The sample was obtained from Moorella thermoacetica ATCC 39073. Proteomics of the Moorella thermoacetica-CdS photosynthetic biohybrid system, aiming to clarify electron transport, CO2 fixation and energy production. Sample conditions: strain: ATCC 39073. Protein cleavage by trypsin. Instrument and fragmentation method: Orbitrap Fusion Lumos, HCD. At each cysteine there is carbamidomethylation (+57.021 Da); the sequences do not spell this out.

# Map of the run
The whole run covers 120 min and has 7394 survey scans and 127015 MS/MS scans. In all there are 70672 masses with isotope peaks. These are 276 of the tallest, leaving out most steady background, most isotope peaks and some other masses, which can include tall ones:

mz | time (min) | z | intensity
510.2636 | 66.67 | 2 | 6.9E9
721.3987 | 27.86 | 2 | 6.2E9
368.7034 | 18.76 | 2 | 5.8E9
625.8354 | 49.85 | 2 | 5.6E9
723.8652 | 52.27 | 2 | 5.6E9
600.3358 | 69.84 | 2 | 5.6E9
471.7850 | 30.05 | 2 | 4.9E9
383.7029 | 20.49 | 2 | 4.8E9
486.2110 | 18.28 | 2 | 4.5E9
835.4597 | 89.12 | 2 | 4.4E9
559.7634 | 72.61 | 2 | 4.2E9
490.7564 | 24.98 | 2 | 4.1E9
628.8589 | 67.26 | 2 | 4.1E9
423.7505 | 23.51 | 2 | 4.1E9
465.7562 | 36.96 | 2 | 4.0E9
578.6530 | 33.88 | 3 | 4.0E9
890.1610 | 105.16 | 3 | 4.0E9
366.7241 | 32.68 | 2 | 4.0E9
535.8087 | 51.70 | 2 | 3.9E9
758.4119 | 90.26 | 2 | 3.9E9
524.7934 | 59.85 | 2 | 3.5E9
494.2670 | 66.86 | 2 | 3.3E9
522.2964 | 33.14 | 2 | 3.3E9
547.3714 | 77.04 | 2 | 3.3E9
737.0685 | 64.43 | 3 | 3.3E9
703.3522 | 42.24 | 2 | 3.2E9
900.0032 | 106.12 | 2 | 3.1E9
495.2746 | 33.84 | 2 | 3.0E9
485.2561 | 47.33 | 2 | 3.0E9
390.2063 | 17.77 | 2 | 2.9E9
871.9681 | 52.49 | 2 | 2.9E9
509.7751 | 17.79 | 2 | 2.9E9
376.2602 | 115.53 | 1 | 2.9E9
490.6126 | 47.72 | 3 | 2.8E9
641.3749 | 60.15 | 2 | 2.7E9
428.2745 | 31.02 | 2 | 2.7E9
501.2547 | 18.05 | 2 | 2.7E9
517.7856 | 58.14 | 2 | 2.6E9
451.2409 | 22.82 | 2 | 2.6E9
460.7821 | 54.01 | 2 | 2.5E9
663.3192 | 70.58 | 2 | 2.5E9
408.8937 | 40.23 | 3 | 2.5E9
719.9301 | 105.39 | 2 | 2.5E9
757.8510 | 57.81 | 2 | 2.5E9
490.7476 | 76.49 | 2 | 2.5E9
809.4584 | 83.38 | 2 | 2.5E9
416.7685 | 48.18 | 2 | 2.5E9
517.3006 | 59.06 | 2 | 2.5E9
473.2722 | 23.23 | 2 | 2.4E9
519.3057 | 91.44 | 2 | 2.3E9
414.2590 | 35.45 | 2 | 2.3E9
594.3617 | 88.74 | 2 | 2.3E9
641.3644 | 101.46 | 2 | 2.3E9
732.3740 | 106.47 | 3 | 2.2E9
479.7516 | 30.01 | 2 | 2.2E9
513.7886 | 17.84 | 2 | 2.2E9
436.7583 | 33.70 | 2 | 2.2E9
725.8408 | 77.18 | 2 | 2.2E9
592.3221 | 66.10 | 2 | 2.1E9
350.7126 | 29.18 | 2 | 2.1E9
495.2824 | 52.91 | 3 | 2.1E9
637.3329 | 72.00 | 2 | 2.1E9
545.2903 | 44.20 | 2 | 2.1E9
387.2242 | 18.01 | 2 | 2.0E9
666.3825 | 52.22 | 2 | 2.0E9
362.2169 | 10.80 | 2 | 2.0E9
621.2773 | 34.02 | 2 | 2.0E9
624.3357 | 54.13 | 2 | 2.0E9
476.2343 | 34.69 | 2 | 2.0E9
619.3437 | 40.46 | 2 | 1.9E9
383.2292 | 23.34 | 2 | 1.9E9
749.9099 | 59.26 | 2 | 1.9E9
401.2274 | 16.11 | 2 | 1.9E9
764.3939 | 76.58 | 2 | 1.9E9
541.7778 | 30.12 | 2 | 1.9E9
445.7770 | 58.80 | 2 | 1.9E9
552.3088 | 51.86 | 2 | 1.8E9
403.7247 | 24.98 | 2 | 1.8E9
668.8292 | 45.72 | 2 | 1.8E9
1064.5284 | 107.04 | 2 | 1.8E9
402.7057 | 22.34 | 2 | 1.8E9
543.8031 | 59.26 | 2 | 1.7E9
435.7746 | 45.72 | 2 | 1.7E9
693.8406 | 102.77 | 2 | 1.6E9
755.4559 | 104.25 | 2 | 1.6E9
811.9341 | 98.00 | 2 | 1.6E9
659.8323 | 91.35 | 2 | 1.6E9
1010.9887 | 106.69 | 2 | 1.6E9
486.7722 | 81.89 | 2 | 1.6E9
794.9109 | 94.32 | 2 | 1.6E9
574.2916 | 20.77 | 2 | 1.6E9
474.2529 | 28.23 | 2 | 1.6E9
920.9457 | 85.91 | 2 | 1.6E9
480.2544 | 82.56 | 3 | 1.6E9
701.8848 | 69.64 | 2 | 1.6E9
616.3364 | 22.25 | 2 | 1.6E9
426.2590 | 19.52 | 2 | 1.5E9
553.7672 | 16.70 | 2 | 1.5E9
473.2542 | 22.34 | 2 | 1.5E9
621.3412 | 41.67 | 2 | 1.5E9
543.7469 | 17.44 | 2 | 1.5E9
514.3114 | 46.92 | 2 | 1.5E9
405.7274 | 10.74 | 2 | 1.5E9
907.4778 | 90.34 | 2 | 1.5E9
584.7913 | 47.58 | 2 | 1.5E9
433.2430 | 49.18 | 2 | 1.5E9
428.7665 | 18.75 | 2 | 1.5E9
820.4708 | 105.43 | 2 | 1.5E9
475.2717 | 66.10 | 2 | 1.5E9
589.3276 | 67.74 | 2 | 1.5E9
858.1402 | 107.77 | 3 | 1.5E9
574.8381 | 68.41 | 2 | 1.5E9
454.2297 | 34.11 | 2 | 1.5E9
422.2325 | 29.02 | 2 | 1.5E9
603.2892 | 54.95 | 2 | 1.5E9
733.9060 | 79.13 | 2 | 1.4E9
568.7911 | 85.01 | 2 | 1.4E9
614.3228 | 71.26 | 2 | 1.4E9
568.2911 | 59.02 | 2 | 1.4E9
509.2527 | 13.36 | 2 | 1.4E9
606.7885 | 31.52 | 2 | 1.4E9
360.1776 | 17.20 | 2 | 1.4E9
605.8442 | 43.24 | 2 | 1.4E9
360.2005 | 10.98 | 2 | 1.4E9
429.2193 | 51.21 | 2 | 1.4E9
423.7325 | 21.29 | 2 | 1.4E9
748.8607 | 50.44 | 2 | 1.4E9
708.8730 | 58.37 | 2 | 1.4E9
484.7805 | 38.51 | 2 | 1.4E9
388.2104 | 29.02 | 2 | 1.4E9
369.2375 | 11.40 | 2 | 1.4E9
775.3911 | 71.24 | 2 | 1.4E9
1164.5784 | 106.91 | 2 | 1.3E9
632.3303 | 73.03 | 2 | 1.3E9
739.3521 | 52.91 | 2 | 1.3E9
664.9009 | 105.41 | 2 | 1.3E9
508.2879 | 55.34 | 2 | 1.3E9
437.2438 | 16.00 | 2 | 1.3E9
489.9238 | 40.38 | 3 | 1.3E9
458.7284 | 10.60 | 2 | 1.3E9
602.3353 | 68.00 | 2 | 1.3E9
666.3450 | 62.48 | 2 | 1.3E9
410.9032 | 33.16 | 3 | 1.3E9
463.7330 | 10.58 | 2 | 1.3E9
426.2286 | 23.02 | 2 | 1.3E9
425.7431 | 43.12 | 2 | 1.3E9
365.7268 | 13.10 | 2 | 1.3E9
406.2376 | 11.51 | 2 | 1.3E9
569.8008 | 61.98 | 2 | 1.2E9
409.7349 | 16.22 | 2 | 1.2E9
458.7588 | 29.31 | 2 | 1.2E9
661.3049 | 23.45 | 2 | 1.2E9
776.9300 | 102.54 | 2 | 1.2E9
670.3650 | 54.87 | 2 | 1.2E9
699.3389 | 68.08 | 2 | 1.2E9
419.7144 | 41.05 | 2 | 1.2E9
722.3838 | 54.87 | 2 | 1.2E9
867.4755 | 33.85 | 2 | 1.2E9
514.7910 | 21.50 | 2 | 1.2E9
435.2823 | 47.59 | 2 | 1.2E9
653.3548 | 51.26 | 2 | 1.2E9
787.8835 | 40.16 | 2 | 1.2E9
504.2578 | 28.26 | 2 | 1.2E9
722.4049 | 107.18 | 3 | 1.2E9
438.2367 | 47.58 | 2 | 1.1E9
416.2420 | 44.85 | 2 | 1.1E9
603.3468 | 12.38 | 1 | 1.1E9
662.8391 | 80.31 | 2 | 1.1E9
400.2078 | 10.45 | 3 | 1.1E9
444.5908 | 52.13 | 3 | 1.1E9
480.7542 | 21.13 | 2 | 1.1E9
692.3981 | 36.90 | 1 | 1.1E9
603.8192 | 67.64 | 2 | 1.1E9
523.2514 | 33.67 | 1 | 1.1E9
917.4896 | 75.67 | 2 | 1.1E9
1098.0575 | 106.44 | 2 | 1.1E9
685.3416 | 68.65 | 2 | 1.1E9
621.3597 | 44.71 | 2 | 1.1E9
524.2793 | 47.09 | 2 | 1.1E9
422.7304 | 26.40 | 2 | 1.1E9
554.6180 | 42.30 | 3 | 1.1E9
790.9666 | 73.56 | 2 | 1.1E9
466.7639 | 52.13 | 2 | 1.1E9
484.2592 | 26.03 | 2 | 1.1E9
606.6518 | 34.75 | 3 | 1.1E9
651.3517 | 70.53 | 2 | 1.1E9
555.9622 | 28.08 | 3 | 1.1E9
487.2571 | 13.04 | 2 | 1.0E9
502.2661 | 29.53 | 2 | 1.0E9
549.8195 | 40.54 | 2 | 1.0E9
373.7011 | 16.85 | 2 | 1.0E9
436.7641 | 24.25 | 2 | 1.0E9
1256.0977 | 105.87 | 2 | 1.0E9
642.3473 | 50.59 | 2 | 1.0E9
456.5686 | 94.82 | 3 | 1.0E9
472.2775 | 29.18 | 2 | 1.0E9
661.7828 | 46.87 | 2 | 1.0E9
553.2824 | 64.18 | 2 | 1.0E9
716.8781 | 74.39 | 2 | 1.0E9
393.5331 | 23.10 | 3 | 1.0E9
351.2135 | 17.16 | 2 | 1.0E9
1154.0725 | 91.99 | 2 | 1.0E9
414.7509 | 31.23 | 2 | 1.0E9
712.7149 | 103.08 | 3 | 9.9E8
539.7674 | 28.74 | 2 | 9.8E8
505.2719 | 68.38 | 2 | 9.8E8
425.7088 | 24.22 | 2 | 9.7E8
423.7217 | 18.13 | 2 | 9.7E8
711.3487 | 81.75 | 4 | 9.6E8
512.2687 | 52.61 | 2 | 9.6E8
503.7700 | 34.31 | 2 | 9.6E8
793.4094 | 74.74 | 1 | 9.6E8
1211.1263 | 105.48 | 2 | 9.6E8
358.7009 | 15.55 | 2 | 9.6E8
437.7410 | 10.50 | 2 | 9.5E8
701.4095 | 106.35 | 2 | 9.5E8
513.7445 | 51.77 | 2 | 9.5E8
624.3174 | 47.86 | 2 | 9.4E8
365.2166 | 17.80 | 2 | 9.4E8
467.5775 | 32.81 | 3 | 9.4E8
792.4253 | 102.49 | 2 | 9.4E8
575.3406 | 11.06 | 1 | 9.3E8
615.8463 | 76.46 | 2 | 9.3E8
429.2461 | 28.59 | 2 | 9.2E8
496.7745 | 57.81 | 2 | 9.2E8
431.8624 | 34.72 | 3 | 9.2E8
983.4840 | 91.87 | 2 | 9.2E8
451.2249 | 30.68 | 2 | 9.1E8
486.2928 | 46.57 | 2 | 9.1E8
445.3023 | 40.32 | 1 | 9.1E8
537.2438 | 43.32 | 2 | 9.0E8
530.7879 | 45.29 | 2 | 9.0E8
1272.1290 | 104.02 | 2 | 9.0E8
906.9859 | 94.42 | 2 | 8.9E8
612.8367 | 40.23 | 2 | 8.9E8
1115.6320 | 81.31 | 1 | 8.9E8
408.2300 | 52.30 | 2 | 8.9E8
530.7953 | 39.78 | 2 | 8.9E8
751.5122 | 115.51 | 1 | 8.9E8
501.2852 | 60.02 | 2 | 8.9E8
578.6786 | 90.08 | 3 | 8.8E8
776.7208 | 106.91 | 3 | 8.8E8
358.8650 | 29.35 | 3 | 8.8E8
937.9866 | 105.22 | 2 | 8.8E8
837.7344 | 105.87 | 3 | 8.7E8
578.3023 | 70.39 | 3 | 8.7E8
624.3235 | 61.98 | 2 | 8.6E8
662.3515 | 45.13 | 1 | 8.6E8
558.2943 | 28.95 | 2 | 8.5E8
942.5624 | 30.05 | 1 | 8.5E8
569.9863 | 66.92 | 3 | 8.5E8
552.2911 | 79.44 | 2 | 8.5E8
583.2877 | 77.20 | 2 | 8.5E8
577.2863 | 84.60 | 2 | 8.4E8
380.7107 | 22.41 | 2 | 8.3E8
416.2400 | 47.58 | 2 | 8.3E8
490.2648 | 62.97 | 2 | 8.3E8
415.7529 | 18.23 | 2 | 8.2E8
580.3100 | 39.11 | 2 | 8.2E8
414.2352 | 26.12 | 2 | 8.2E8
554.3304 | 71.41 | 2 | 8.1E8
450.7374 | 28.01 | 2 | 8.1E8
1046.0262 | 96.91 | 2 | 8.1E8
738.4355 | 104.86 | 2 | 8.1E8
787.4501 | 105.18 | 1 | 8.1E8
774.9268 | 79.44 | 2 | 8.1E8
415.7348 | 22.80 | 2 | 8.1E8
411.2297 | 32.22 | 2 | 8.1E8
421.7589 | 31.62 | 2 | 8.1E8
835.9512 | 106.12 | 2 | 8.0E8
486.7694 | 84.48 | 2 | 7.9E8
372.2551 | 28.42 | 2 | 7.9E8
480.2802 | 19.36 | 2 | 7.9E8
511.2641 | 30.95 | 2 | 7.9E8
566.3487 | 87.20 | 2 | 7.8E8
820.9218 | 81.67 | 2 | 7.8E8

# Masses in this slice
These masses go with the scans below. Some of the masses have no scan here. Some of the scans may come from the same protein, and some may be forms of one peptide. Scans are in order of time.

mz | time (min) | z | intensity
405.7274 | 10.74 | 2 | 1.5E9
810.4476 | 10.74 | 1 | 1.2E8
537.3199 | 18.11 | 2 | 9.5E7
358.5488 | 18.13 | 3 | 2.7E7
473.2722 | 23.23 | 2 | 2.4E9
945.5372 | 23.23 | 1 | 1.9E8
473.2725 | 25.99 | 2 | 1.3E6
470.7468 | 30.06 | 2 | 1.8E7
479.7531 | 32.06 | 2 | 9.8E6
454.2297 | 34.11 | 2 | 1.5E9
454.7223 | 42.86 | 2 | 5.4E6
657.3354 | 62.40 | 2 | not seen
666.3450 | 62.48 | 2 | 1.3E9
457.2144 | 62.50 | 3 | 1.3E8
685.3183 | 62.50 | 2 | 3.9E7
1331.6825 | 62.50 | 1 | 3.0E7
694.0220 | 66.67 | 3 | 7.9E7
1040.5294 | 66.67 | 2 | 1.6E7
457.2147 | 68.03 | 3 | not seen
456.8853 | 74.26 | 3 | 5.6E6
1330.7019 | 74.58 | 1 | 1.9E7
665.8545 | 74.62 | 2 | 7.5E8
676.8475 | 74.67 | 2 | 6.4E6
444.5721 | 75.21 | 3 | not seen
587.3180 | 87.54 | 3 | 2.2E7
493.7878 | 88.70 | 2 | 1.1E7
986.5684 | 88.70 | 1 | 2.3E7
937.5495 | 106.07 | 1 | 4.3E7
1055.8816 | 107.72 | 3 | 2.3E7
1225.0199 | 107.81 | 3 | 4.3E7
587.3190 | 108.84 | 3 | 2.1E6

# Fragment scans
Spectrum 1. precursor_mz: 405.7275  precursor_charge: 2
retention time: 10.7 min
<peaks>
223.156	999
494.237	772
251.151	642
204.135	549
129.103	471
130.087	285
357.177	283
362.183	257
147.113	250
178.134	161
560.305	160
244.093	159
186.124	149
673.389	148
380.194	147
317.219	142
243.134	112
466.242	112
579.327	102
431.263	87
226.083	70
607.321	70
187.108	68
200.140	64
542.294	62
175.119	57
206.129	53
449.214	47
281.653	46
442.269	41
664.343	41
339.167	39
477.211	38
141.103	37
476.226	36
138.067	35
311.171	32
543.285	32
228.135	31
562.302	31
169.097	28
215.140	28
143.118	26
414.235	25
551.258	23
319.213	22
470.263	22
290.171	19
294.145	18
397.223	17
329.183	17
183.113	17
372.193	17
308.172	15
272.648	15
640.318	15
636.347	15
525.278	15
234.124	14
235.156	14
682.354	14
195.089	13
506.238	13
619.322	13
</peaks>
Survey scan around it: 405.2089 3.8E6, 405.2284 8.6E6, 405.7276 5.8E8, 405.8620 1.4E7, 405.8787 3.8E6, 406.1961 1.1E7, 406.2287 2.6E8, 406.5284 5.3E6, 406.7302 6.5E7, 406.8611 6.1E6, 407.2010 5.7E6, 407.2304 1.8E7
Labelled peaks: a2+ (223.156), b4+ (494.237), b2+ (251.151), y2+ (204.135), y1-H2O+ (129.103), y1-NH3+ (130.087), int(IEN) (357.177), b3-H2O+ (362.183), y1+ (147.113), y5+ (560.305), int(EN) (244.093), y2-H2O+ (186.124), y6+ (673.389), b3+ (380.194), y3+ (317.219), int(IE) (243.134), a4+ (466.242), a5+ (579.327), y4+ (431.263), int(EN-H2O) (226.083), b5+ (607.321), y2-NH3+ (187.108), int(NI-CO) (200.140), y5-H2O+ (542.294), b6+ (664.343), int(IEN-H2O) (339.167), b4-NH3+ (477.211), b4-H2O+ (476.226), int(NI) (228.135), int(IE-CO) (215.140), y4-NH3+ (414.235), int(IENI) (470.263), a6+ (636.347)
Proposed sequence: HIENIGK (very strong)

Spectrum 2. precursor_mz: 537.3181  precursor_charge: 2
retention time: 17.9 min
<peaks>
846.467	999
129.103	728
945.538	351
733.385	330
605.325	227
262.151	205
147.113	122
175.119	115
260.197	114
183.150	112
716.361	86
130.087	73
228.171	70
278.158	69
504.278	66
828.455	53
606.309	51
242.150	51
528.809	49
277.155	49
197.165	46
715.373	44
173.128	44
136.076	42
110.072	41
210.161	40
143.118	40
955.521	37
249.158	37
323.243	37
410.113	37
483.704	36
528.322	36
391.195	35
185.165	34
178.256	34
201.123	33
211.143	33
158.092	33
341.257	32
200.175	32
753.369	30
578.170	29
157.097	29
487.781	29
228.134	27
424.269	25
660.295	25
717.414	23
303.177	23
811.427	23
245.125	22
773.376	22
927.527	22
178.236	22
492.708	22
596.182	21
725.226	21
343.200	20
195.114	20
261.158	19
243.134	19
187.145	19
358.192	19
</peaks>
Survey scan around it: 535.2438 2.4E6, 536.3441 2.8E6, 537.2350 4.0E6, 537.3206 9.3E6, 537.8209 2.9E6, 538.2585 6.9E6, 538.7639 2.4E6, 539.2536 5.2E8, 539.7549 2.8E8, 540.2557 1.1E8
Labelled peaks: y7+ (846.467), y8+ (945.538), y6+ (733.385), y5+ (605.325), y2+ (262.151), y1+ (175.119), y6-NH3+ (716.361), b2+ (228.171), y4+ (504.278), y7-H2O+ (828.455), int(LQ) (242.150), parent-NH3++ (528.809), y6-H2O+ (715.373), b2-H2O+ (210.161), b3-H2O+ (323.243), y3+ (391.195), b2-NH3+ (211.143), y1-NH3+ (158.092), b3+ (341.257), a2+ (200.175), y2-NH3+ (245.125), y8-H2O+ (927.527), int(LQT) (343.200), int(LE) (243.134), y6-H2O++ (358.192)
Proposed sequence: KVLQTLESR (very strong)

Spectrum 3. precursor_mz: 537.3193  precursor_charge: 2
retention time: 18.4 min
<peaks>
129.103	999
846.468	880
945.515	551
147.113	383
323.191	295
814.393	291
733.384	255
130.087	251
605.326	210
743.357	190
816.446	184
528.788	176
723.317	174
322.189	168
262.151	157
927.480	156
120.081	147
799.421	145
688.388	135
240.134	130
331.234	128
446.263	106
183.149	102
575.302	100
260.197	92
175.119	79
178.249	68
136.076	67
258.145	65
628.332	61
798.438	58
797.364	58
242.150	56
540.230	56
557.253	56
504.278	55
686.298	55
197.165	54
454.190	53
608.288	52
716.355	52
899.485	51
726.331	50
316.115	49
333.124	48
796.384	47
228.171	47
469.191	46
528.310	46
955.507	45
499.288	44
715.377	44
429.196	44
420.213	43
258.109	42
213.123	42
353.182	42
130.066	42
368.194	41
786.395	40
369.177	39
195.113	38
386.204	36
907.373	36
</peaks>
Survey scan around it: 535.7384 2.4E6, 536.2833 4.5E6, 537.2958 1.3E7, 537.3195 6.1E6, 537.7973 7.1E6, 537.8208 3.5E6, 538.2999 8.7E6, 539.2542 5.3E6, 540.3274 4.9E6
The same precursor as scan 2 and at about the same time. Recurring here: scan 2's b2+, y1+, y2+, y4+, y5+, y6+ and y7+.
Labelled peaks: y7+ (846.468), y6+ (733.384), y5+ (605.326), y2+ (262.151), y1+ (175.119), y4+ (504.278), y6-NH3+ (716.355), b2+ (228.171), parent-H2O++ (528.310), y6-H2O+ (715.377)
Proposed sequence: KVLQTLESR (very strong)

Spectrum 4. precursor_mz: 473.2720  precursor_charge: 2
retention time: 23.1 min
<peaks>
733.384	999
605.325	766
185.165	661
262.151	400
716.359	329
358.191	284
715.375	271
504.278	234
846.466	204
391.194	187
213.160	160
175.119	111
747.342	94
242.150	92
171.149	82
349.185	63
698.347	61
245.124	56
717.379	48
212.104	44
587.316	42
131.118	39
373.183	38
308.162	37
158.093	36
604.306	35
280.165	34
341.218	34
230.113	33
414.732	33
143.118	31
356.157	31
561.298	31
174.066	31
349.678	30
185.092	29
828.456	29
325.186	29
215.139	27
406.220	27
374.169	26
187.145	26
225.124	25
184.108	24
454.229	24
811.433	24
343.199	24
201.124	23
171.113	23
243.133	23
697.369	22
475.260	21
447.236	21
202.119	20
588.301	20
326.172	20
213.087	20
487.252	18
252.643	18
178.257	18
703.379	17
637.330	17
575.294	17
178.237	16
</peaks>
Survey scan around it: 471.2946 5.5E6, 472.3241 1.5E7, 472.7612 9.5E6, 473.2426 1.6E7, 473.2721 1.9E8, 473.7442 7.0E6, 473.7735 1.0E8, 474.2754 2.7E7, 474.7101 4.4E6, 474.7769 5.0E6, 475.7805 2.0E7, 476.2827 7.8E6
Relative to scan 2, the neutral mass is about 128.09 Da lighter. The peaks in common include that scan's y1+, y2+, y3+, y4+, y5+, y6+ and y7+. Moved by the same mass: that scan's b3+ to 213.160 (b2+ here).
Labelled peaks: y6+ (733.384), y5+ (605.325), a2+ (185.165), y2+ (262.151), y6-NH3+ (716.359), y6-H2O++ (358.191), y6-H2O+ (715.375), y4+ (504.278), y7+ (846.466), y3+ (391.194), b2+ (213.160), y1+ (175.119), int(LQ) (242.150), y2-NH3+ (245.124), int(QT-H2O) (212.104), y5-H2O+ (587.316), y3-H2O+ (373.183), y1-NH3+ (158.093), b3+ (341.218), int(QT) (230.113), y7-H2O++ (414.732), y7-H2O+ (828.456), int(LQT-H2O) (325.186), int(TL) (215.139), y3-NH3+ (374.169), int(TL-CO) (187.145), int(LE-H2O) (225.124), int(LQT) (343.199), int(LE) (243.133), int(QT-CO) (202.119), y5-NH3+ (588.301), y4-NH3+ (487.252), y4++ (252.643)
Proposed sequence: VLQTLESR (very strong)

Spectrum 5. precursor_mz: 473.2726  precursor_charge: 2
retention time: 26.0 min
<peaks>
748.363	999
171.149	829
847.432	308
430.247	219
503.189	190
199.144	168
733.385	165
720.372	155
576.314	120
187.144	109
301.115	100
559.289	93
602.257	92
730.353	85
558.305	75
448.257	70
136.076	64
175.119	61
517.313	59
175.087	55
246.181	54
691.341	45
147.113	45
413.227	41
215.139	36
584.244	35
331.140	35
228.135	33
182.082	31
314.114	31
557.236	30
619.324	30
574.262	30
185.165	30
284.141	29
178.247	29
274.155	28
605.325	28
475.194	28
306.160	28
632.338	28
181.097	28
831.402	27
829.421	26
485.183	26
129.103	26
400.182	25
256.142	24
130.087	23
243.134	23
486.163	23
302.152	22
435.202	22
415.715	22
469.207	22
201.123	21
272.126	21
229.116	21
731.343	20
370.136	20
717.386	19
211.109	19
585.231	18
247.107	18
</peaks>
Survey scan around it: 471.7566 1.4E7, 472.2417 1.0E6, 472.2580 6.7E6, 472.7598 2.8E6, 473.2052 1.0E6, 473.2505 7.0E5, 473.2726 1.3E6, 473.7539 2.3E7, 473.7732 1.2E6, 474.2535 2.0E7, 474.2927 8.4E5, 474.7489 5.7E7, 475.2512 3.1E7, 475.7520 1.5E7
Labelled peaks: y6+ (733.385), y1+ (175.119), a2+ (185.165), y5+ (605.325)
Proposed sequence: VLQTLESR (weak)

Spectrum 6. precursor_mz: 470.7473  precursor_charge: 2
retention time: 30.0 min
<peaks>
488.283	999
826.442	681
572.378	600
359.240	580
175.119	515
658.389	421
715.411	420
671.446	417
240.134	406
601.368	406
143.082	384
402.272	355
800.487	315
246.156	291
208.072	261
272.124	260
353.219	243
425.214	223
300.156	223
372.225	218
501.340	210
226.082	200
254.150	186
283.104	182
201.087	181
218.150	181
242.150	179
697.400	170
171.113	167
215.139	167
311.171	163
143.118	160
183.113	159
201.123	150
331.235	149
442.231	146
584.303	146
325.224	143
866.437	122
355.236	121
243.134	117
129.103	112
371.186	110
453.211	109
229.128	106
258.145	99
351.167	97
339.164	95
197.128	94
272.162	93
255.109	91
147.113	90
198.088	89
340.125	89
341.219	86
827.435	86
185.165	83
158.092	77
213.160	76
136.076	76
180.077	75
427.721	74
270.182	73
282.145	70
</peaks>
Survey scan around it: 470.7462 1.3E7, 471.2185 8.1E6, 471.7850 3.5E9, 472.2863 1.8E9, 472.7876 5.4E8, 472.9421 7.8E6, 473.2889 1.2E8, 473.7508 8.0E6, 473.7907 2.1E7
Labelled peaks: y4+ (488.283), y8+ (826.442), y3+ (359.240), y1+ (175.119), y6+ (658.389), y7+ (715.411), y5+ (601.368), y2+ (246.156), b3-H2O+ (208.072), a6+ (425.214), int(GLE) (300.156), b3+ (226.082), b4+ (283.104), y7-H2O+ (697.400), int(GL) (171.113), int(LE-CO) (215.139), int(GL-CO) (143.118), y9++ (442.231), y9-NH3+ (866.437), int(LE) (243.134), b6+ (453.211), y2-NH3+ (229.128), int(E(-h2o)GGL) (339.164), a4+ (255.109), a3+ (198.088), b5+ (340.125), y1-NH3+ (158.092), int(GLE-H2O) (282.145)
Proposed sequence: GGE(-h2o)GGLELAR (strong)

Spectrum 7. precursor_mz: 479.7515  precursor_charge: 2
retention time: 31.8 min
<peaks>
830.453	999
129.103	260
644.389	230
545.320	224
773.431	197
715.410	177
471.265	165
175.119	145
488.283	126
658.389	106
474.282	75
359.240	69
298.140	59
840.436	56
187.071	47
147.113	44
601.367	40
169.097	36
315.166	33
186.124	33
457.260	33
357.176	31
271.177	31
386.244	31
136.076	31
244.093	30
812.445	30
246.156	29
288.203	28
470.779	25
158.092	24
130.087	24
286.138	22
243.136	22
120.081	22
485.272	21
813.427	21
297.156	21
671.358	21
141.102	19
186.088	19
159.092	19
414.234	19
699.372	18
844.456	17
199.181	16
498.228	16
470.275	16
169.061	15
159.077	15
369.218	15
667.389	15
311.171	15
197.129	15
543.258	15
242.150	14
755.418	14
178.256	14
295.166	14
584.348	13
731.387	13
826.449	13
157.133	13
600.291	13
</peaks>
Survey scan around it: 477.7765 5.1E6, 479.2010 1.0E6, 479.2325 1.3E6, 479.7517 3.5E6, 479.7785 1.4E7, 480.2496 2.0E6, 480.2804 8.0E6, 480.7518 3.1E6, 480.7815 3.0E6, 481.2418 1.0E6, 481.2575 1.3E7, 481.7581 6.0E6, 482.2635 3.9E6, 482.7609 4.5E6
Relative to scan 6, this peptide measures about 18.01 Da heavier. Recurring here: scan 6's y1+, y2+, y3+, y4+, y5+, y6+ and y7+. Moved by the same mass: that scan's b3+ to 244.093, y8+ to 844.456.
Labelled peaks: y7+ (715.410), y1+ (175.119), y4+ (488.283), y6+ (658.389), y3+ (359.240), y5+ (601.367), int(EGGL) (357.176), b3+ (244.093), y2+ (246.156), y1-NH3+ (158.092), y8+ (844.456), y4-H2O+ (470.275), y8-H2O+ (826.449)
Proposed sequence: GGEGGLELAR (very strong)
Likely also present: KGEVAWLR [z=2] - b2+ (186.124), y2+ (288.203), b3+ (315.166), b4+ (414.234), y3+ (474.282), b5+ (485.272), y4+ (545.320), y5+ (644.389), y6+ (773.431), y7+ (830.453)

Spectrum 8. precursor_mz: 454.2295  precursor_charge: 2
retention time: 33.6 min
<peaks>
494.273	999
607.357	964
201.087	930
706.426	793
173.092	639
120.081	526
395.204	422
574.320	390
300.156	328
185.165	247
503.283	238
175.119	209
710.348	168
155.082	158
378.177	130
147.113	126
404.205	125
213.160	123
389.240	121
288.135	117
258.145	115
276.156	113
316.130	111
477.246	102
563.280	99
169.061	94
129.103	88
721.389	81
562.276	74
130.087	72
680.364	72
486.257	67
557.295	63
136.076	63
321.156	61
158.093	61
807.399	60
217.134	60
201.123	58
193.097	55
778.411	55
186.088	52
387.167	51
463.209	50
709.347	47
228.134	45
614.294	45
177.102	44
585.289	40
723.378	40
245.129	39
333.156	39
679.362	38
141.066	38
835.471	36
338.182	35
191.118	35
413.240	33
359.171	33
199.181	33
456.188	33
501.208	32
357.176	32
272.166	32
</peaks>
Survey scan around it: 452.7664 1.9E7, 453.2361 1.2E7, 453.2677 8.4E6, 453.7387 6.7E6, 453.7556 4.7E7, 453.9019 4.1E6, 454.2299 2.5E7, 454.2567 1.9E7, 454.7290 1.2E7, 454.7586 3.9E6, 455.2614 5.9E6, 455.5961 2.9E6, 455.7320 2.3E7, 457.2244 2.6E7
Labelled peaks: imm F (120.081), y5+ (574.320), y4+ (503.283), y1+ (147.113), y3+ (389.240), y2-H2O+ (258.145), y2+ (276.156), b3-H2O+ (316.130), b2-H2O+ (169.061), y1-H2O+ (129.103), y6+ (721.389), y1-NH3+ (130.087), y4-NH3+ (486.257), y5-NH3+ (557.295), y7+ (778.411), b4-H2O+ (387.167), b6-H2O+ (614.294), int(FAN) (333.156), b5-H2O+ (501.208), int(NLE) (357.176)
Proposed sequence: EGFANLEK (very strong)
Likely also present: AEVIVGYR [z=2] - y1+ (175.119), b2+ (201.087), b3+ (300.156), y2+ (338.182), y3+ (395.204), b4+ (413.240), y4+ (494.273), y5+ (607.357), y6+ (706.426), y7+ (835.471)

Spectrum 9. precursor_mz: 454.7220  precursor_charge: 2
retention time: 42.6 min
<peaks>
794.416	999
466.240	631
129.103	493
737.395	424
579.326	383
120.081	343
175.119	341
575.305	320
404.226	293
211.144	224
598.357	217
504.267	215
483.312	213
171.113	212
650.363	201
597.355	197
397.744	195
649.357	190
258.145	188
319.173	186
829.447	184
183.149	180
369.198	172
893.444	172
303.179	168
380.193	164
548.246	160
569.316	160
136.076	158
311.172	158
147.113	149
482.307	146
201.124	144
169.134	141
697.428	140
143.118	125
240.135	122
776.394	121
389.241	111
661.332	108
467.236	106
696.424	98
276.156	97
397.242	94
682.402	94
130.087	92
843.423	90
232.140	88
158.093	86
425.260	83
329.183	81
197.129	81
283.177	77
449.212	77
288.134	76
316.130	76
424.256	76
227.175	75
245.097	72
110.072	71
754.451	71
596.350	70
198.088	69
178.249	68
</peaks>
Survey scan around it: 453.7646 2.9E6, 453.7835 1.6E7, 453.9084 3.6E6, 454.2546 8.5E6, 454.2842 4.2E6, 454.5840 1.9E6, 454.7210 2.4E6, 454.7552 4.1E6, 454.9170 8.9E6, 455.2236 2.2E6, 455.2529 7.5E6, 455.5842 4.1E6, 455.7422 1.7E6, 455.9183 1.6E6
Against scan 8, the neutral mass is about 0.99 Da heavier. Recurring here: scan 8's y1+, y2+ and y3+. Moved by the same mass: scan 8's y4+ to 504.267, y5+ to 575.305.
Labelled peaks: y1-H2O+ (129.103), imm F (120.081), y5+ (575.305), y4+ (504.267), y2-H2O+ (258.145), y1+ (147.113), y3+ (389.241), y2+ (276.156), y1-NH3+ (130.087), b3-H2O+ (316.130)
Proposed sequence: EGFAN(deam)LEK (strong)

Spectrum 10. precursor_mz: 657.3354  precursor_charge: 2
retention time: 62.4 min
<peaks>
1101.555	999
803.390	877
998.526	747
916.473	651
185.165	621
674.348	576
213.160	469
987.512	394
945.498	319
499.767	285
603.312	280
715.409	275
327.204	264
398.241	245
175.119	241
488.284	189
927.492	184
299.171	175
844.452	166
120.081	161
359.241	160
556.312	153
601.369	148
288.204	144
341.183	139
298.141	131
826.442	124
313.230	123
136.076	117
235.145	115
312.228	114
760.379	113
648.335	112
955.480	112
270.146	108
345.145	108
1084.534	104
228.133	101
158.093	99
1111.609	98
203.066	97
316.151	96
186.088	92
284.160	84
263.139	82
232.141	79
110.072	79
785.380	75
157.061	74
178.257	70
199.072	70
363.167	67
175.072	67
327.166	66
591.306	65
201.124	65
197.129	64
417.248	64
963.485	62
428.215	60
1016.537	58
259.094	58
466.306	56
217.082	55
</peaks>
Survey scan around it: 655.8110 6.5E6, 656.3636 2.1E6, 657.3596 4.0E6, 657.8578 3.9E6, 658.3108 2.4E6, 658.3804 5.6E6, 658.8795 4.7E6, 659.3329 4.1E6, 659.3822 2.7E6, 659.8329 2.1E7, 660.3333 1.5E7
Labelled peaks: y9+ (998.526), y9++ (499.767), y6+ (715.409), y1+ (175.119), y4+ (488.284), y8+ (927.492), y7+ (844.452), y3+ (359.241), y10++ (556.312), y5+ (601.369), y2+ (288.204), b3-H2O+ (298.141), y7-H2O+ (826.442), parent-H2O++ (648.335), y1-NH3+ (158.093), y10+ (1111.609), b2+ (203.066), b3+ (316.151), a2+ (175.072), int(NLEA) (428.215)
Proposed sequence: SDLAT(-h2o)ENLEALR (moderate) / SDLATE(-h2o)NLEALR (very weak)

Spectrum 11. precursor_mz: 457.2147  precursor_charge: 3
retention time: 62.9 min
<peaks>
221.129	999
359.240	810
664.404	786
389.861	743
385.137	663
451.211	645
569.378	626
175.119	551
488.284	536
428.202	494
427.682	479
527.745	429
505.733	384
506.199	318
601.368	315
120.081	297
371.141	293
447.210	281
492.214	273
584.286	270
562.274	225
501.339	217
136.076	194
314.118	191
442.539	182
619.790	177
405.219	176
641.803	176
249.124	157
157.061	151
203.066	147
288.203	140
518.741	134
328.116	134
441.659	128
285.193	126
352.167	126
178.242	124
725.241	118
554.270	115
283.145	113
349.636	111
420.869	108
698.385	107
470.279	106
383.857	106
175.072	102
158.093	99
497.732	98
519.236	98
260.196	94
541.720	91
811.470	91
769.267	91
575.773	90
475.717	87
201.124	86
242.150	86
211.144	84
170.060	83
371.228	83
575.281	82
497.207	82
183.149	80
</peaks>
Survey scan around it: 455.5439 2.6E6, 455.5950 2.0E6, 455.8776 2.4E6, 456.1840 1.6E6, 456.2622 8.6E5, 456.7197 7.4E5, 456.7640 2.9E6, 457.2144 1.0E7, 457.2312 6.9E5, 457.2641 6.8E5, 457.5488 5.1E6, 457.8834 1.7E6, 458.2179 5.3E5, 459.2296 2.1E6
Labelled peaks: y3+ (359.240), y10+++ (389.861), parent-H2O+++ (451.211), y1+ (175.119), y4+ (488.284), y11+++ (428.202), y9++ (527.745), y5+ (601.368), y10++ (584.286), y11++ (641.803), b2+ (203.066), y2+ (288.203), y9-H2O++ (518.741), y9+++ (352.167), y6-NH3+ (698.385), a2+ (175.072), y1-NH3+ (158.093), y9-NH3++ (519.236), b7+ (769.267), y10-NH3++ (575.773), y10-H2O++ (575.281)
Proposed sequence: SDLATENLEALR and a calcium ion in place of two protons (+37.947 Da), position not fixed by the fragments (strong)

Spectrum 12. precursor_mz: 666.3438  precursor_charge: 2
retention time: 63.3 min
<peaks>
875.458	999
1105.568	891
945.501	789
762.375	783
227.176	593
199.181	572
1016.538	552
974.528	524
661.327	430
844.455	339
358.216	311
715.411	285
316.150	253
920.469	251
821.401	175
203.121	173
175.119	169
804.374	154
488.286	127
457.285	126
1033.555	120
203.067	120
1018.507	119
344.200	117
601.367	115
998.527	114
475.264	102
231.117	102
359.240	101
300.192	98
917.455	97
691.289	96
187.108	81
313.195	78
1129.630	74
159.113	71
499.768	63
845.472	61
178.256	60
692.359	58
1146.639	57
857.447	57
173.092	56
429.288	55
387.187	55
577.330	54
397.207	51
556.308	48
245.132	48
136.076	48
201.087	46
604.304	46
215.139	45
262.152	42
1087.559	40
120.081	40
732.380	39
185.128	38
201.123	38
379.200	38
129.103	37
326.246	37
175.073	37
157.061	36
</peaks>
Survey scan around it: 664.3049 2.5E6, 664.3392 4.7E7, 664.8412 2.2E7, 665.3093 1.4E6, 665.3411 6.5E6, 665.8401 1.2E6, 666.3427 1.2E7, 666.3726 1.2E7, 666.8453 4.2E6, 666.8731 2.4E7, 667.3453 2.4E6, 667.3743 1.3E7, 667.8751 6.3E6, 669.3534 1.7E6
Against scan 11, the neutral mass is about 37.95 Da lighter. The peaks in common include that scan's b2+, y1+, y3+, y4+ and y5+.
Labelled peaks: y8+ (945.501), y9+ (1016.538), y7+ (844.455), y6+ (715.411), b3+ (316.150), y1+ (175.119), y4+ (488.286), b2+ (203.067), y5+ (601.367), y9-H2O+ (998.527), y3+ (359.240), y10+ (1129.630), y9-H2O++ (499.768), b4+ (387.187), y10-H2O++ (556.308), a2+ (175.073)
Proposed sequence: SDLATENLEALR (very strong)
Likely also present: IIMVLTGENVSR [z=2] - b2+ (227.176), y2+ (262.152), b3+ (358.216), b4+ (457.285), y4+ (475.264), y5+ (604.304), y6+ (661.327), y7+ (762.375), y8+ (875.458), y9+ (974.528), y10+ (1105.568)

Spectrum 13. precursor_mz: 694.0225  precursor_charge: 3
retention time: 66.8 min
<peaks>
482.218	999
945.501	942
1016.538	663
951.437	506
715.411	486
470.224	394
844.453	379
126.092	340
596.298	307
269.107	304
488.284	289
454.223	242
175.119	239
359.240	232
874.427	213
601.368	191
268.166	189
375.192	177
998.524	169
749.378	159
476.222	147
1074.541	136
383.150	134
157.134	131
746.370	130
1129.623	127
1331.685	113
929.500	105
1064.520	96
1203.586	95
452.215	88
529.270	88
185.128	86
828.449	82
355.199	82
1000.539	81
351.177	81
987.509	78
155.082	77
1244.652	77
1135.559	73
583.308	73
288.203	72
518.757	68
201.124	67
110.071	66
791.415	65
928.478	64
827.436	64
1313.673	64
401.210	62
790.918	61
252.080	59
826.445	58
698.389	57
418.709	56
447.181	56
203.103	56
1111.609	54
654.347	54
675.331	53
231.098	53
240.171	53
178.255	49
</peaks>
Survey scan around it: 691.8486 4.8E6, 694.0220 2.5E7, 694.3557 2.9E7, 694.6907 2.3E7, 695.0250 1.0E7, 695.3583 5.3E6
Against scan 12, the neutral mass is about 748.37 Da heavier. The peaks in common include that scan's y3+, y4+, y5+, y6+, y7+, y8+, y9+ and y10+. Shifted by that mass: that scan's b2+ to 951.437 (b9+ here), b3+ to 1064.520 (b10+ here), b4+ to 1135.559 (b11+ here).
Labelled peaks: b5+ (482.218), y8+ (945.501), y9+ (1016.538), b9+ (951.437), y6+ (715.411), int(PK(ac)SD) (470.224), y7+ (844.453), imm K(ac)-NH3 (126.092), b2+ (269.107), y4+ (488.284), a5+ (454.223), y1+ (175.119), y3+ (359.240), y5+ (601.368), int(PK(ac)) (268.166), b7++ (375.192), y9-H2O+ (998.524), b7+ (749.378), b9++ (476.222), b4+ (383.150), int(LA-CO) (157.134), y10+ (1129.623), y12+ (1331.685), b10+ (1064.520), int(LA) (185.128), int(PK(ac)S) (355.199), int(HGGV) (351.177), y11+ (1244.652), b11+ (1135.559), int(PK(ac)SDL) (583.308), y2+ (288.203), imm H (110.071), y14-NH3++ (791.415), y8-NH3+ (928.478), y12-H2O+ (1313.673), y14-H2O++ (790.918), y7-H2O+ (826.445), y6-NH3+ (698.389), b8++ (418.709), int(TE-CO) (203.103), y10-H2O+ (1111.609), int(PK(ac)SDLA) (654.347), int(TE) (231.098), int(PK(ac)-CO) (240.171)
Proposed sequence: MHGGVPK(ac)SDLATENLEALR (strong)

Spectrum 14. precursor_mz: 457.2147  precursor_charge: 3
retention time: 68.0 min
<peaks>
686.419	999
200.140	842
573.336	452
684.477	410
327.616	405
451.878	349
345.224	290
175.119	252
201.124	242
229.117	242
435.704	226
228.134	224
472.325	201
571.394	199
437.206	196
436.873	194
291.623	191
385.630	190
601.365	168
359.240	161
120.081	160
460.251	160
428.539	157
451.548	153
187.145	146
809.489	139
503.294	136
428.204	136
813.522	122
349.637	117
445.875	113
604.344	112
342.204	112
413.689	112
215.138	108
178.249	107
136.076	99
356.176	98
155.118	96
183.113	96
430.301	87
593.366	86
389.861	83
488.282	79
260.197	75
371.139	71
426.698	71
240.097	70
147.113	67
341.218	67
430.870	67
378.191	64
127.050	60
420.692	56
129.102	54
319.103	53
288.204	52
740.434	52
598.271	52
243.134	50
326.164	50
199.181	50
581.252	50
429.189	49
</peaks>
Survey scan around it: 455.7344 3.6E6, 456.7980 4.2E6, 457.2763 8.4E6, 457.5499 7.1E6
Labelled peaks: y1+ (175.119), y5+ (601.365), y3+ (359.240), y11+++ isotope (428.539), y11+++ (428.204), y10+++ (389.861), y4+ (488.282), y2+ (288.204)
Proposed sequence: SDLATENLEALR with a potassium ion in place of a proton (+37.956 Da) (unlocalised) (weak)

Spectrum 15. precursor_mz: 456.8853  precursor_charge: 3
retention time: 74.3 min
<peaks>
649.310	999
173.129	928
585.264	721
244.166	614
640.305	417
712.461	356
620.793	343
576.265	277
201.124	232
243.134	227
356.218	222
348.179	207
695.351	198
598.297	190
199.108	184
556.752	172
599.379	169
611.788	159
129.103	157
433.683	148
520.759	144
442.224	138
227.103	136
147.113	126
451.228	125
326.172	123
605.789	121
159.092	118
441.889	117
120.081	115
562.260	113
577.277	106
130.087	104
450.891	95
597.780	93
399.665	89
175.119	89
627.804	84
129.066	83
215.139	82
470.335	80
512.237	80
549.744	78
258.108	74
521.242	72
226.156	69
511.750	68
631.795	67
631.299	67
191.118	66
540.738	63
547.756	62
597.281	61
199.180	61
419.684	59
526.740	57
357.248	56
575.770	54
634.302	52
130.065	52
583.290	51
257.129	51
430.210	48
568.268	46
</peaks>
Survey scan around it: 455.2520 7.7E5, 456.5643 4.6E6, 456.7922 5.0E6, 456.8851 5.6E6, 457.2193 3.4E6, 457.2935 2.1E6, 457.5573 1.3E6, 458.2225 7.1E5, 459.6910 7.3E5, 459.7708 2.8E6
Labelled peaks: nothing assigned
Proposed sequence: no reliable match

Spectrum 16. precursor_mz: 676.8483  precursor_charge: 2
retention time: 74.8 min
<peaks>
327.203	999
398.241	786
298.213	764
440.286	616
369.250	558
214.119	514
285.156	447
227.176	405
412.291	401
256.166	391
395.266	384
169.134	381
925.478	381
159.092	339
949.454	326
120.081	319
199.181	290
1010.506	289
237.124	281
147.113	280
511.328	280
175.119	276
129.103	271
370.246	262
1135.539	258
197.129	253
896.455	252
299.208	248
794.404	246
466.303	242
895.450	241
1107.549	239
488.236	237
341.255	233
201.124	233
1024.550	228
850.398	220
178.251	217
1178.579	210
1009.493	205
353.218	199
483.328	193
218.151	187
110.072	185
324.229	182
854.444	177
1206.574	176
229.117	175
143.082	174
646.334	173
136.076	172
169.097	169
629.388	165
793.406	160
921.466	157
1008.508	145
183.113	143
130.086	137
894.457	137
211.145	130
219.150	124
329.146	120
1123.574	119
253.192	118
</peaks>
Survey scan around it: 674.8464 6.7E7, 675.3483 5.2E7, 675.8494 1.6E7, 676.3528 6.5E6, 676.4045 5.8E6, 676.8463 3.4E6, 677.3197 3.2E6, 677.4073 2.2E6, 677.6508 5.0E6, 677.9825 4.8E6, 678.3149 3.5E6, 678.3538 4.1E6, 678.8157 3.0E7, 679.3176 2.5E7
Labelled peaks: y8+ (925.478), imm W (159.092), b10+ (949.454), y1+ (147.113), y1-H2O+ (129.103), b11+ (1135.539), a11+ (1107.549), y2-NH3+ (201.124), y9+ (1024.550), b9+ (850.398), a12+ (1178.579), y2+ (218.151), y7+ (854.444), b12+ (1206.574), a10+ (921.466), y1-NH3+ (130.086), b4+ (329.146)
Proposed sequence: AGAEVALSEVWAK with a sodium ion in place of a proton (+21.982 Da); the site is not settled (strong)

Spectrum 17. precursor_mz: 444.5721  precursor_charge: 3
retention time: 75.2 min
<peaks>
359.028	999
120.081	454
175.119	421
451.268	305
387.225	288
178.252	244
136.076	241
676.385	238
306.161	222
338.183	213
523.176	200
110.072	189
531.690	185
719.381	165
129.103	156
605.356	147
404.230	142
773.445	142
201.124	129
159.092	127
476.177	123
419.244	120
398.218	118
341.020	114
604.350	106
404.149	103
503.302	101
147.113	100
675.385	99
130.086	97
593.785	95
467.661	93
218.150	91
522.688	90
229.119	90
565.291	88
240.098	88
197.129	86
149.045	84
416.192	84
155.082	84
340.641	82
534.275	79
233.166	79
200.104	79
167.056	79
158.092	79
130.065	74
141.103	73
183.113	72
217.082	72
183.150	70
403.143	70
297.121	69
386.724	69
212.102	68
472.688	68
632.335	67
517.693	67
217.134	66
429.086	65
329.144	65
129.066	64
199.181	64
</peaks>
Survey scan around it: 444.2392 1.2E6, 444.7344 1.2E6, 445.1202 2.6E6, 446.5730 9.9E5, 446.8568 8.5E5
Labelled peaks: y6+ (719.381), y1-H2O+ (129.103), y3+ (404.230), y2-NH3+ (201.124), imm W (159.092), y4+ (503.302), y1+ (147.113), y1-NH3+ (130.086), y2+ (218.150), b3+ (200.104), y5+ (632.335), b4+ (329.144), b2+ (129.066)
Proposed sequence: AGAEVALSEVWAK with an M+1 precursor (strong)

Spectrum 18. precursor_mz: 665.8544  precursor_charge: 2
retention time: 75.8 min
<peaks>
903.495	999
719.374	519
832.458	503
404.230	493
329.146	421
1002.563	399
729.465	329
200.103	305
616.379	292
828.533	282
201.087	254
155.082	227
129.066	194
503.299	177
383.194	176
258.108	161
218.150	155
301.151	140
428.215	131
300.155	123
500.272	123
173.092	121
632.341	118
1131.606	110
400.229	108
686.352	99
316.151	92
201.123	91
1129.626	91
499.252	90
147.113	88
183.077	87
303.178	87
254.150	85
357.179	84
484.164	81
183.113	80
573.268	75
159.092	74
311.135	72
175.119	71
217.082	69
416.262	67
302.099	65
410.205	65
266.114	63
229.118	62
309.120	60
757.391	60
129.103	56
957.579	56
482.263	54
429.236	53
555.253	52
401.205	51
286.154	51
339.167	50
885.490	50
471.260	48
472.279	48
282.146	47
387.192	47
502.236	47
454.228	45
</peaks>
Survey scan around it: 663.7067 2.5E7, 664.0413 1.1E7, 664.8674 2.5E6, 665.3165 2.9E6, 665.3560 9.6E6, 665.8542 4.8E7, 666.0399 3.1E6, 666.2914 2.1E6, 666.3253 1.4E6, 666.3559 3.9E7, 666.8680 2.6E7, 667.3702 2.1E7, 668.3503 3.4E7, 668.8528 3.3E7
Against scan 16, the neutral mass is about 21.99 Da lighter. Recurring here: scan 16's b4+, y1+ and y2+. Shifted by that mass: scan 16's y7+ to 832.458, y8+ to 903.495, y9+ to 1002.563.
Labelled peaks: y8+ (903.495), y6+ (719.374), y7+ (832.458), y3+ (404.230), b4+ (329.146), y9+ (1002.563), b3+ (200.103), int(AE) (201.087), b2+ (129.066), y4+ (503.299), int(GAE) (258.108), y2+ (218.150), a4+ (301.151), b5+ (428.215), int(AEV) (300.155), int(AE-CO) (173.092), y5+ (632.341), y10+ (1131.606), int(SEV) (316.151), y2-NH3+ (201.123), b6+ (499.252), y1+ (147.113), int(AE-H2O) (183.077), int(GAEV) (357.179), imm W (159.092), b4-H2O+ (311.135), int(SE) (217.082), b5-H2O+ (410.205), int(EV) (229.118), y1-H2O+ (129.103), int(LSEV) (429.236), int(ALSE) (401.205), int(VW) (286.154), y8-H2O+ (885.490), a6+ (471.260), int(AEV-H2O) (282.146)
Proposed sequence: AGAEVALSEVWAK (very strong)

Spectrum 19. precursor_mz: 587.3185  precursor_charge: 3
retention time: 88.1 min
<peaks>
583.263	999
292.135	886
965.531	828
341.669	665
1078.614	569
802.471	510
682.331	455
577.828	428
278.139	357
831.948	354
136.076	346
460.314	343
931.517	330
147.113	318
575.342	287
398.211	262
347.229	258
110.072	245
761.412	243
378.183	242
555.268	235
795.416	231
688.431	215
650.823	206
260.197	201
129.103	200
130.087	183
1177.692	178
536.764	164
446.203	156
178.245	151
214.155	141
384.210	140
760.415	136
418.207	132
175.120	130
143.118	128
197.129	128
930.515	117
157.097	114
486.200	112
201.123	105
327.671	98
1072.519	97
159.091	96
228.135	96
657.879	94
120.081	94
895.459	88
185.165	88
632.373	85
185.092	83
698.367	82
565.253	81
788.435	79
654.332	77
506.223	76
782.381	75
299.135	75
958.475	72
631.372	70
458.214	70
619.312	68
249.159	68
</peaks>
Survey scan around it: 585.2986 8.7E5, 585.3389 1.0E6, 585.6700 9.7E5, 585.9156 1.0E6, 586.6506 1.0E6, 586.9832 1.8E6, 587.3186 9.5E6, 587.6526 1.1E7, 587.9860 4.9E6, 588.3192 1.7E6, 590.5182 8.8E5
Labelled peaks: b5+ (583.263), b5++ (292.135), y8+ (965.531), b6++ (341.669), y9+ (1078.614), y7+ (802.471), b6+ (682.331), y14++ (831.948), imm Y (136.076), y4+ (460.314), y1+ (147.113), y5+ (575.342), b7++ (398.211), y3+ (347.229), imm H (110.072), a5+ (555.268), b7+ (795.416), y6+ (688.431), b11++ (650.823), y2+ (260.197), y1-H2O+ (129.103), y1-NH3+ (130.087), y10+ (1177.692), b9++ (536.764), b4+ (446.203), a4+ (418.207), a2+ (157.097), int(LS) (201.123), b9+ (1072.519), int(NL) (228.135), y11++ (657.879), imm F (120.081), b2+ (185.092), b5-H2O+ (565.253), y13++ (788.435), a6+ (654.332), int(YNLD) (506.223), b3+ (299.135), b8+ (958.475)
Proposed sequence: PSNFHVLYNLDLSIK (very strong)

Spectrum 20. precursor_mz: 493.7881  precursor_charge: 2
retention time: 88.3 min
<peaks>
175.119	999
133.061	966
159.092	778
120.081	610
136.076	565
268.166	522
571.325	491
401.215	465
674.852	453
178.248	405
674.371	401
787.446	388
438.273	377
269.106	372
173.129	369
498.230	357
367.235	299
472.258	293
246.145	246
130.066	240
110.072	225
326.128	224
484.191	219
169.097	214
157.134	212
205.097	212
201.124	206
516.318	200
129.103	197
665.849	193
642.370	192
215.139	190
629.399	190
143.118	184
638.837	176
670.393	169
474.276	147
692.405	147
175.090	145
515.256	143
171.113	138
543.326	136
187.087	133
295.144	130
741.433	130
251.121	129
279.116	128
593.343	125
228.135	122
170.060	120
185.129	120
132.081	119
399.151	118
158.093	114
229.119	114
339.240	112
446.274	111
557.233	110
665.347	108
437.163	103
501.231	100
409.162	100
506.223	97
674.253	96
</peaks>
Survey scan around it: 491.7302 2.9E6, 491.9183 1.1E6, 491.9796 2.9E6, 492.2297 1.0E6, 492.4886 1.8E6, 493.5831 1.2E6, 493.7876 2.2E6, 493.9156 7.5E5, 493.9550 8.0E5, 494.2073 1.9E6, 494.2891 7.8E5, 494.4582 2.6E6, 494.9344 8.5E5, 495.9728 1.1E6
Labelled peaks: y1+ (133.061), imm F (120.081), int(VPA) (268.166), b6+ (571.325), b4+ (401.215), int(PAVVA) (438.273), int(VPAV) (367.235), b5+ (472.258), y2+ (246.145), b2+ (205.097), b7+ (670.393), a6+ (543.326), b2-H2O+ (187.087), b8+ (741.433), y2-H2O+ (228.135), y2-NH3+ (229.119)
Proposed sequence: FGVPAVVAIN (very strong)

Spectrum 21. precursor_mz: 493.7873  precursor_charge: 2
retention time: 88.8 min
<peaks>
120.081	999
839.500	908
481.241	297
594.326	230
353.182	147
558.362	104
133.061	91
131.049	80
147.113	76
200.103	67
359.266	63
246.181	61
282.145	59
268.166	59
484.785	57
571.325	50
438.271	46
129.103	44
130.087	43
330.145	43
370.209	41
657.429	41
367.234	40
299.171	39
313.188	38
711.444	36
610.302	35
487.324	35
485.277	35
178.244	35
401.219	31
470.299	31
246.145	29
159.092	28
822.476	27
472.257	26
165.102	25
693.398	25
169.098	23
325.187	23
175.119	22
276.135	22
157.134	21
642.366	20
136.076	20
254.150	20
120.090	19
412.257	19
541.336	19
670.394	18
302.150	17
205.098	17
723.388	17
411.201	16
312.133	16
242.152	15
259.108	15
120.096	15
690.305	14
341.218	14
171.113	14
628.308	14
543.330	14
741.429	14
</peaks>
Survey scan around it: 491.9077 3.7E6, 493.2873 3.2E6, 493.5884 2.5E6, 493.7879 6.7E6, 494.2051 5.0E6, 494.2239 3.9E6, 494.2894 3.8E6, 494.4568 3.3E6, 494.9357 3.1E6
The same precursor as scan 20 and at about the same time. The peaks in common include scan 20's b2+, b4+, b5+, b6+, b7+, b8+, y1+ and y2+.
Labelled peaks: imm F (120.081), y9+ (839.500), y1+ (133.061), int(VPA) (268.166), parent-H2O++ (484.785), b6+ (571.325), int(PAVVA) (438.271), int(VPAV) (367.234), y3-H2O+ (299.171), parent-NH3++ (485.277), b4+ (401.219), y2+ (246.145), y9-NH3+ (822.476), b5+ (472.257), int(PA) (169.098), int(GVPA) (325.187), int(GVP) (254.150), b7+ (670.394), b2+ (205.098), int(AVVA) (341.218), int(AV) (171.113), a6+ (543.330), b8+ (741.429)
Proposed sequence: FGVPAVVAIN (very strong)

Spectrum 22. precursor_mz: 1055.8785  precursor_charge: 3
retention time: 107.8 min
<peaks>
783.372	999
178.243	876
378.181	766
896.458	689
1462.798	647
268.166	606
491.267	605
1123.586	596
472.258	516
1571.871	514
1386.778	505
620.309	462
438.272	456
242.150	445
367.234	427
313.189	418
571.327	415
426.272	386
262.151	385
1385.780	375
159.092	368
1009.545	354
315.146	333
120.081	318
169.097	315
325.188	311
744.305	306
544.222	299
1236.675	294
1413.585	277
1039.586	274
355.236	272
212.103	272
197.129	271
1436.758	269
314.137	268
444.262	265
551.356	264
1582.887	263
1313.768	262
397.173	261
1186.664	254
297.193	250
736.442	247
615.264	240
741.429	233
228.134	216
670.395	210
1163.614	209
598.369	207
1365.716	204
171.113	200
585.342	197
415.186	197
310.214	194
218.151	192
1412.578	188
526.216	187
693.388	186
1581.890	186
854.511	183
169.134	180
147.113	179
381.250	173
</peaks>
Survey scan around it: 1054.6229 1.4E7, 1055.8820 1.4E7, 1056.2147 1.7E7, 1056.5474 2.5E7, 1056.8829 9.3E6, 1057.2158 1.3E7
Relative to scan 20, the neutral mass is about 2179.05 Da heavier. Shared peaks include scan 20's b5+, b6+, b7+ and b8+.
Labelled peaks: y6+ (783.372), y3+ (378.181), y7+ (896.458), int(VPA) (268.166), y4+ (491.267), y9+ (1123.586), b5+ (472.258), y5+ (620.309), int(PAVVA) (438.272), int(VPAV) (367.234), b6+ (571.327), y8+ (1009.545), imm F (120.081), int(GVPA) (325.188), y10+ (1236.675), b11+ (1039.586), y12+ (1436.758), int(PTD) (314.137), a5+ (444.262), int(PAVVAI) (551.356), b12+ (1186.664), int(PTDTEA) (615.264), b8+ (741.429), b7+ (670.395), y11+ (1365.716), int(PTDT) (415.186), y2+ (218.151), b9+ (854.511), y1+ (147.113)
Proposed sequence: FGVPAVVAINAFPTDTEAELNLLYELCAK (very strong)

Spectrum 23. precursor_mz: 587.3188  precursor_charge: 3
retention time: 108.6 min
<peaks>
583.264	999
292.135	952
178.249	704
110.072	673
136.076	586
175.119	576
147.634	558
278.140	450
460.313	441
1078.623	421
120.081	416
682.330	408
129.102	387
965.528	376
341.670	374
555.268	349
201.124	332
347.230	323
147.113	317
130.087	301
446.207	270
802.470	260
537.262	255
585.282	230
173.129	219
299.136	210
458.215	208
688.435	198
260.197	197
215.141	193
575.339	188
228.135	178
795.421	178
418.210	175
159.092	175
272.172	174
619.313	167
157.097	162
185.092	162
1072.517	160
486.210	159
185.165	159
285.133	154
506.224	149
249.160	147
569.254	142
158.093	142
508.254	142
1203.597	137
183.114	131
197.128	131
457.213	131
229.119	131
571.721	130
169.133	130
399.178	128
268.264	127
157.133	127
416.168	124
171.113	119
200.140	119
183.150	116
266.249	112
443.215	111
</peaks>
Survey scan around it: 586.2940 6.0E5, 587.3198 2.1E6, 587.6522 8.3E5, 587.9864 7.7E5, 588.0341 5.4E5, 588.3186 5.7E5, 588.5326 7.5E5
The same precursor as scan 19, but 20 min later. Recurring here: scan 19's y2+, y3+, y4+, y5+, y6+, y7+, y8+ and y9+.
Labelled peaks: b5+ (583.264), b5++ (292.135), imm H (110.072), imm Y (136.076), y4+ (460.313), y9+ (1078.623), imm F (120.081), b6+ (682.330), y1-H2O+ (129.102), y8+ (965.528), b6++ (341.670), a5+ (555.268), int(LS) (201.124), y3+ (347.230), y1+ (147.113), y1-NH3+ (130.087), b4+ (446.207), y7+ (802.470), int(LS-CO) (173.129), b3+ (299.136), y6+ (688.435), y2+ (260.197), y5+ (575.339), int(NL) (228.135), b7+ (795.421), a4+ (418.210), a2+ (157.097), b2+ (185.092), b9+ (1072.517), int(SNFH) (486.210), int(FH) (285.133), int(YNLD) (506.224), int(LS-H2O) (183.114), int(LD) (229.119), int(NFH) (399.178), int(NL-CO) (200.140)
Proposed sequence: PSNFHVLYNLDLSIK (very strong)

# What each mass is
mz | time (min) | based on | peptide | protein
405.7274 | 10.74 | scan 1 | HIENIGK | fhs
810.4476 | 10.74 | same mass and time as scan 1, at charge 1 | HIENIGK | fhs
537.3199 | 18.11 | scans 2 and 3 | KVLQTLESR | fhs
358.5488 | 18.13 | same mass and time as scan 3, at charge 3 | KVLQTLESR | fhs
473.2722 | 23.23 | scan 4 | VLQTLESR | fhs
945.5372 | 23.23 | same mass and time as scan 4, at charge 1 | VLQTLESR | fhs
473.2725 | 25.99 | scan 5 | VLQTLESR (only a guess) | fhs, if the peptide is right
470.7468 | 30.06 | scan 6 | GGE(-h2o)GGLELAR | fhs
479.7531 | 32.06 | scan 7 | GGEGGLELAR | fhs
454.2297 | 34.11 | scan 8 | EGFANLEK | fhs
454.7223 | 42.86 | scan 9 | EGFAN(deam)LEK | fhs
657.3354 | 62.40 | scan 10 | SDLAT(-h2o)ENLEALR (site uncertain) | fhs
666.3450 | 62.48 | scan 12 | SDLATENLEALR | fhs
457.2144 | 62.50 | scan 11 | SDLATENLEALR with a calcium ion in place of two protons (+37.947 Da); the site is not settled | fhs
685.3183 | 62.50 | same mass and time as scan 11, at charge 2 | SDLATENLEALR and a calcium ion in place of two protons (+37.947 Da), position not fixed by the fragments | fhs
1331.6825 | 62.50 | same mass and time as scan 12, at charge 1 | SDLATENLEALR | fhs
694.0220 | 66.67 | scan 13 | MHGGVPK(ac)SDLATENLEALR | fhs
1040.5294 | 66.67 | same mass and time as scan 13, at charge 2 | MHGGVPK(ac)SDLATENLEALR | fhs
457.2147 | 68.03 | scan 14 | SDLATENLEALR with a potassium ion in place of a proton (+37.956 Da) (unlocalised) (only a guess) | fhs, if the peptide is right
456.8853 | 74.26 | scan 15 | unknown | -
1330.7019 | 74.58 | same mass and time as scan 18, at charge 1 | AGAEVALSEVWAK | fhs
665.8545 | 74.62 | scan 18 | AGAEVALSEVWAK | fhs
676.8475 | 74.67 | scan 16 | AGAEVALSEVWAK with a sodium ion in place of a proton (+21.982 Da); the site is not settled | fhs
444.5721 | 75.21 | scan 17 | AGAEVALSEVWAK with an M+1 precursor | fhs
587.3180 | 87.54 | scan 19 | PSNFHVLYNLDLSIK | fhs
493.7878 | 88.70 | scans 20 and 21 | FGVPAVVAIN | fhs
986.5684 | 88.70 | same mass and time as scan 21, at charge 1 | FGVPAVVAIN | fhs
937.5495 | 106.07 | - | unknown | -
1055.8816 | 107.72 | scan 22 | FGVPAVVAINAFPTDTEAELNLLYELCAK | fhs
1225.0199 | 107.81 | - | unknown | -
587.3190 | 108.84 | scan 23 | PSNFHVLYNLDLSIK | fhs

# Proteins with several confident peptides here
- Scans 1, 2, 3, 4, 6, 7, 8, 9, 10, 11, 12, 13, 16, 17, 18, 19, 20, 21, 22 and 23: 11 peptides of Formate--tetrahydrofolate ligase (fhs, Q2RM91). These scans cover residues 339-448 of its 559 residues. Scans 5 and 14 may belong here too.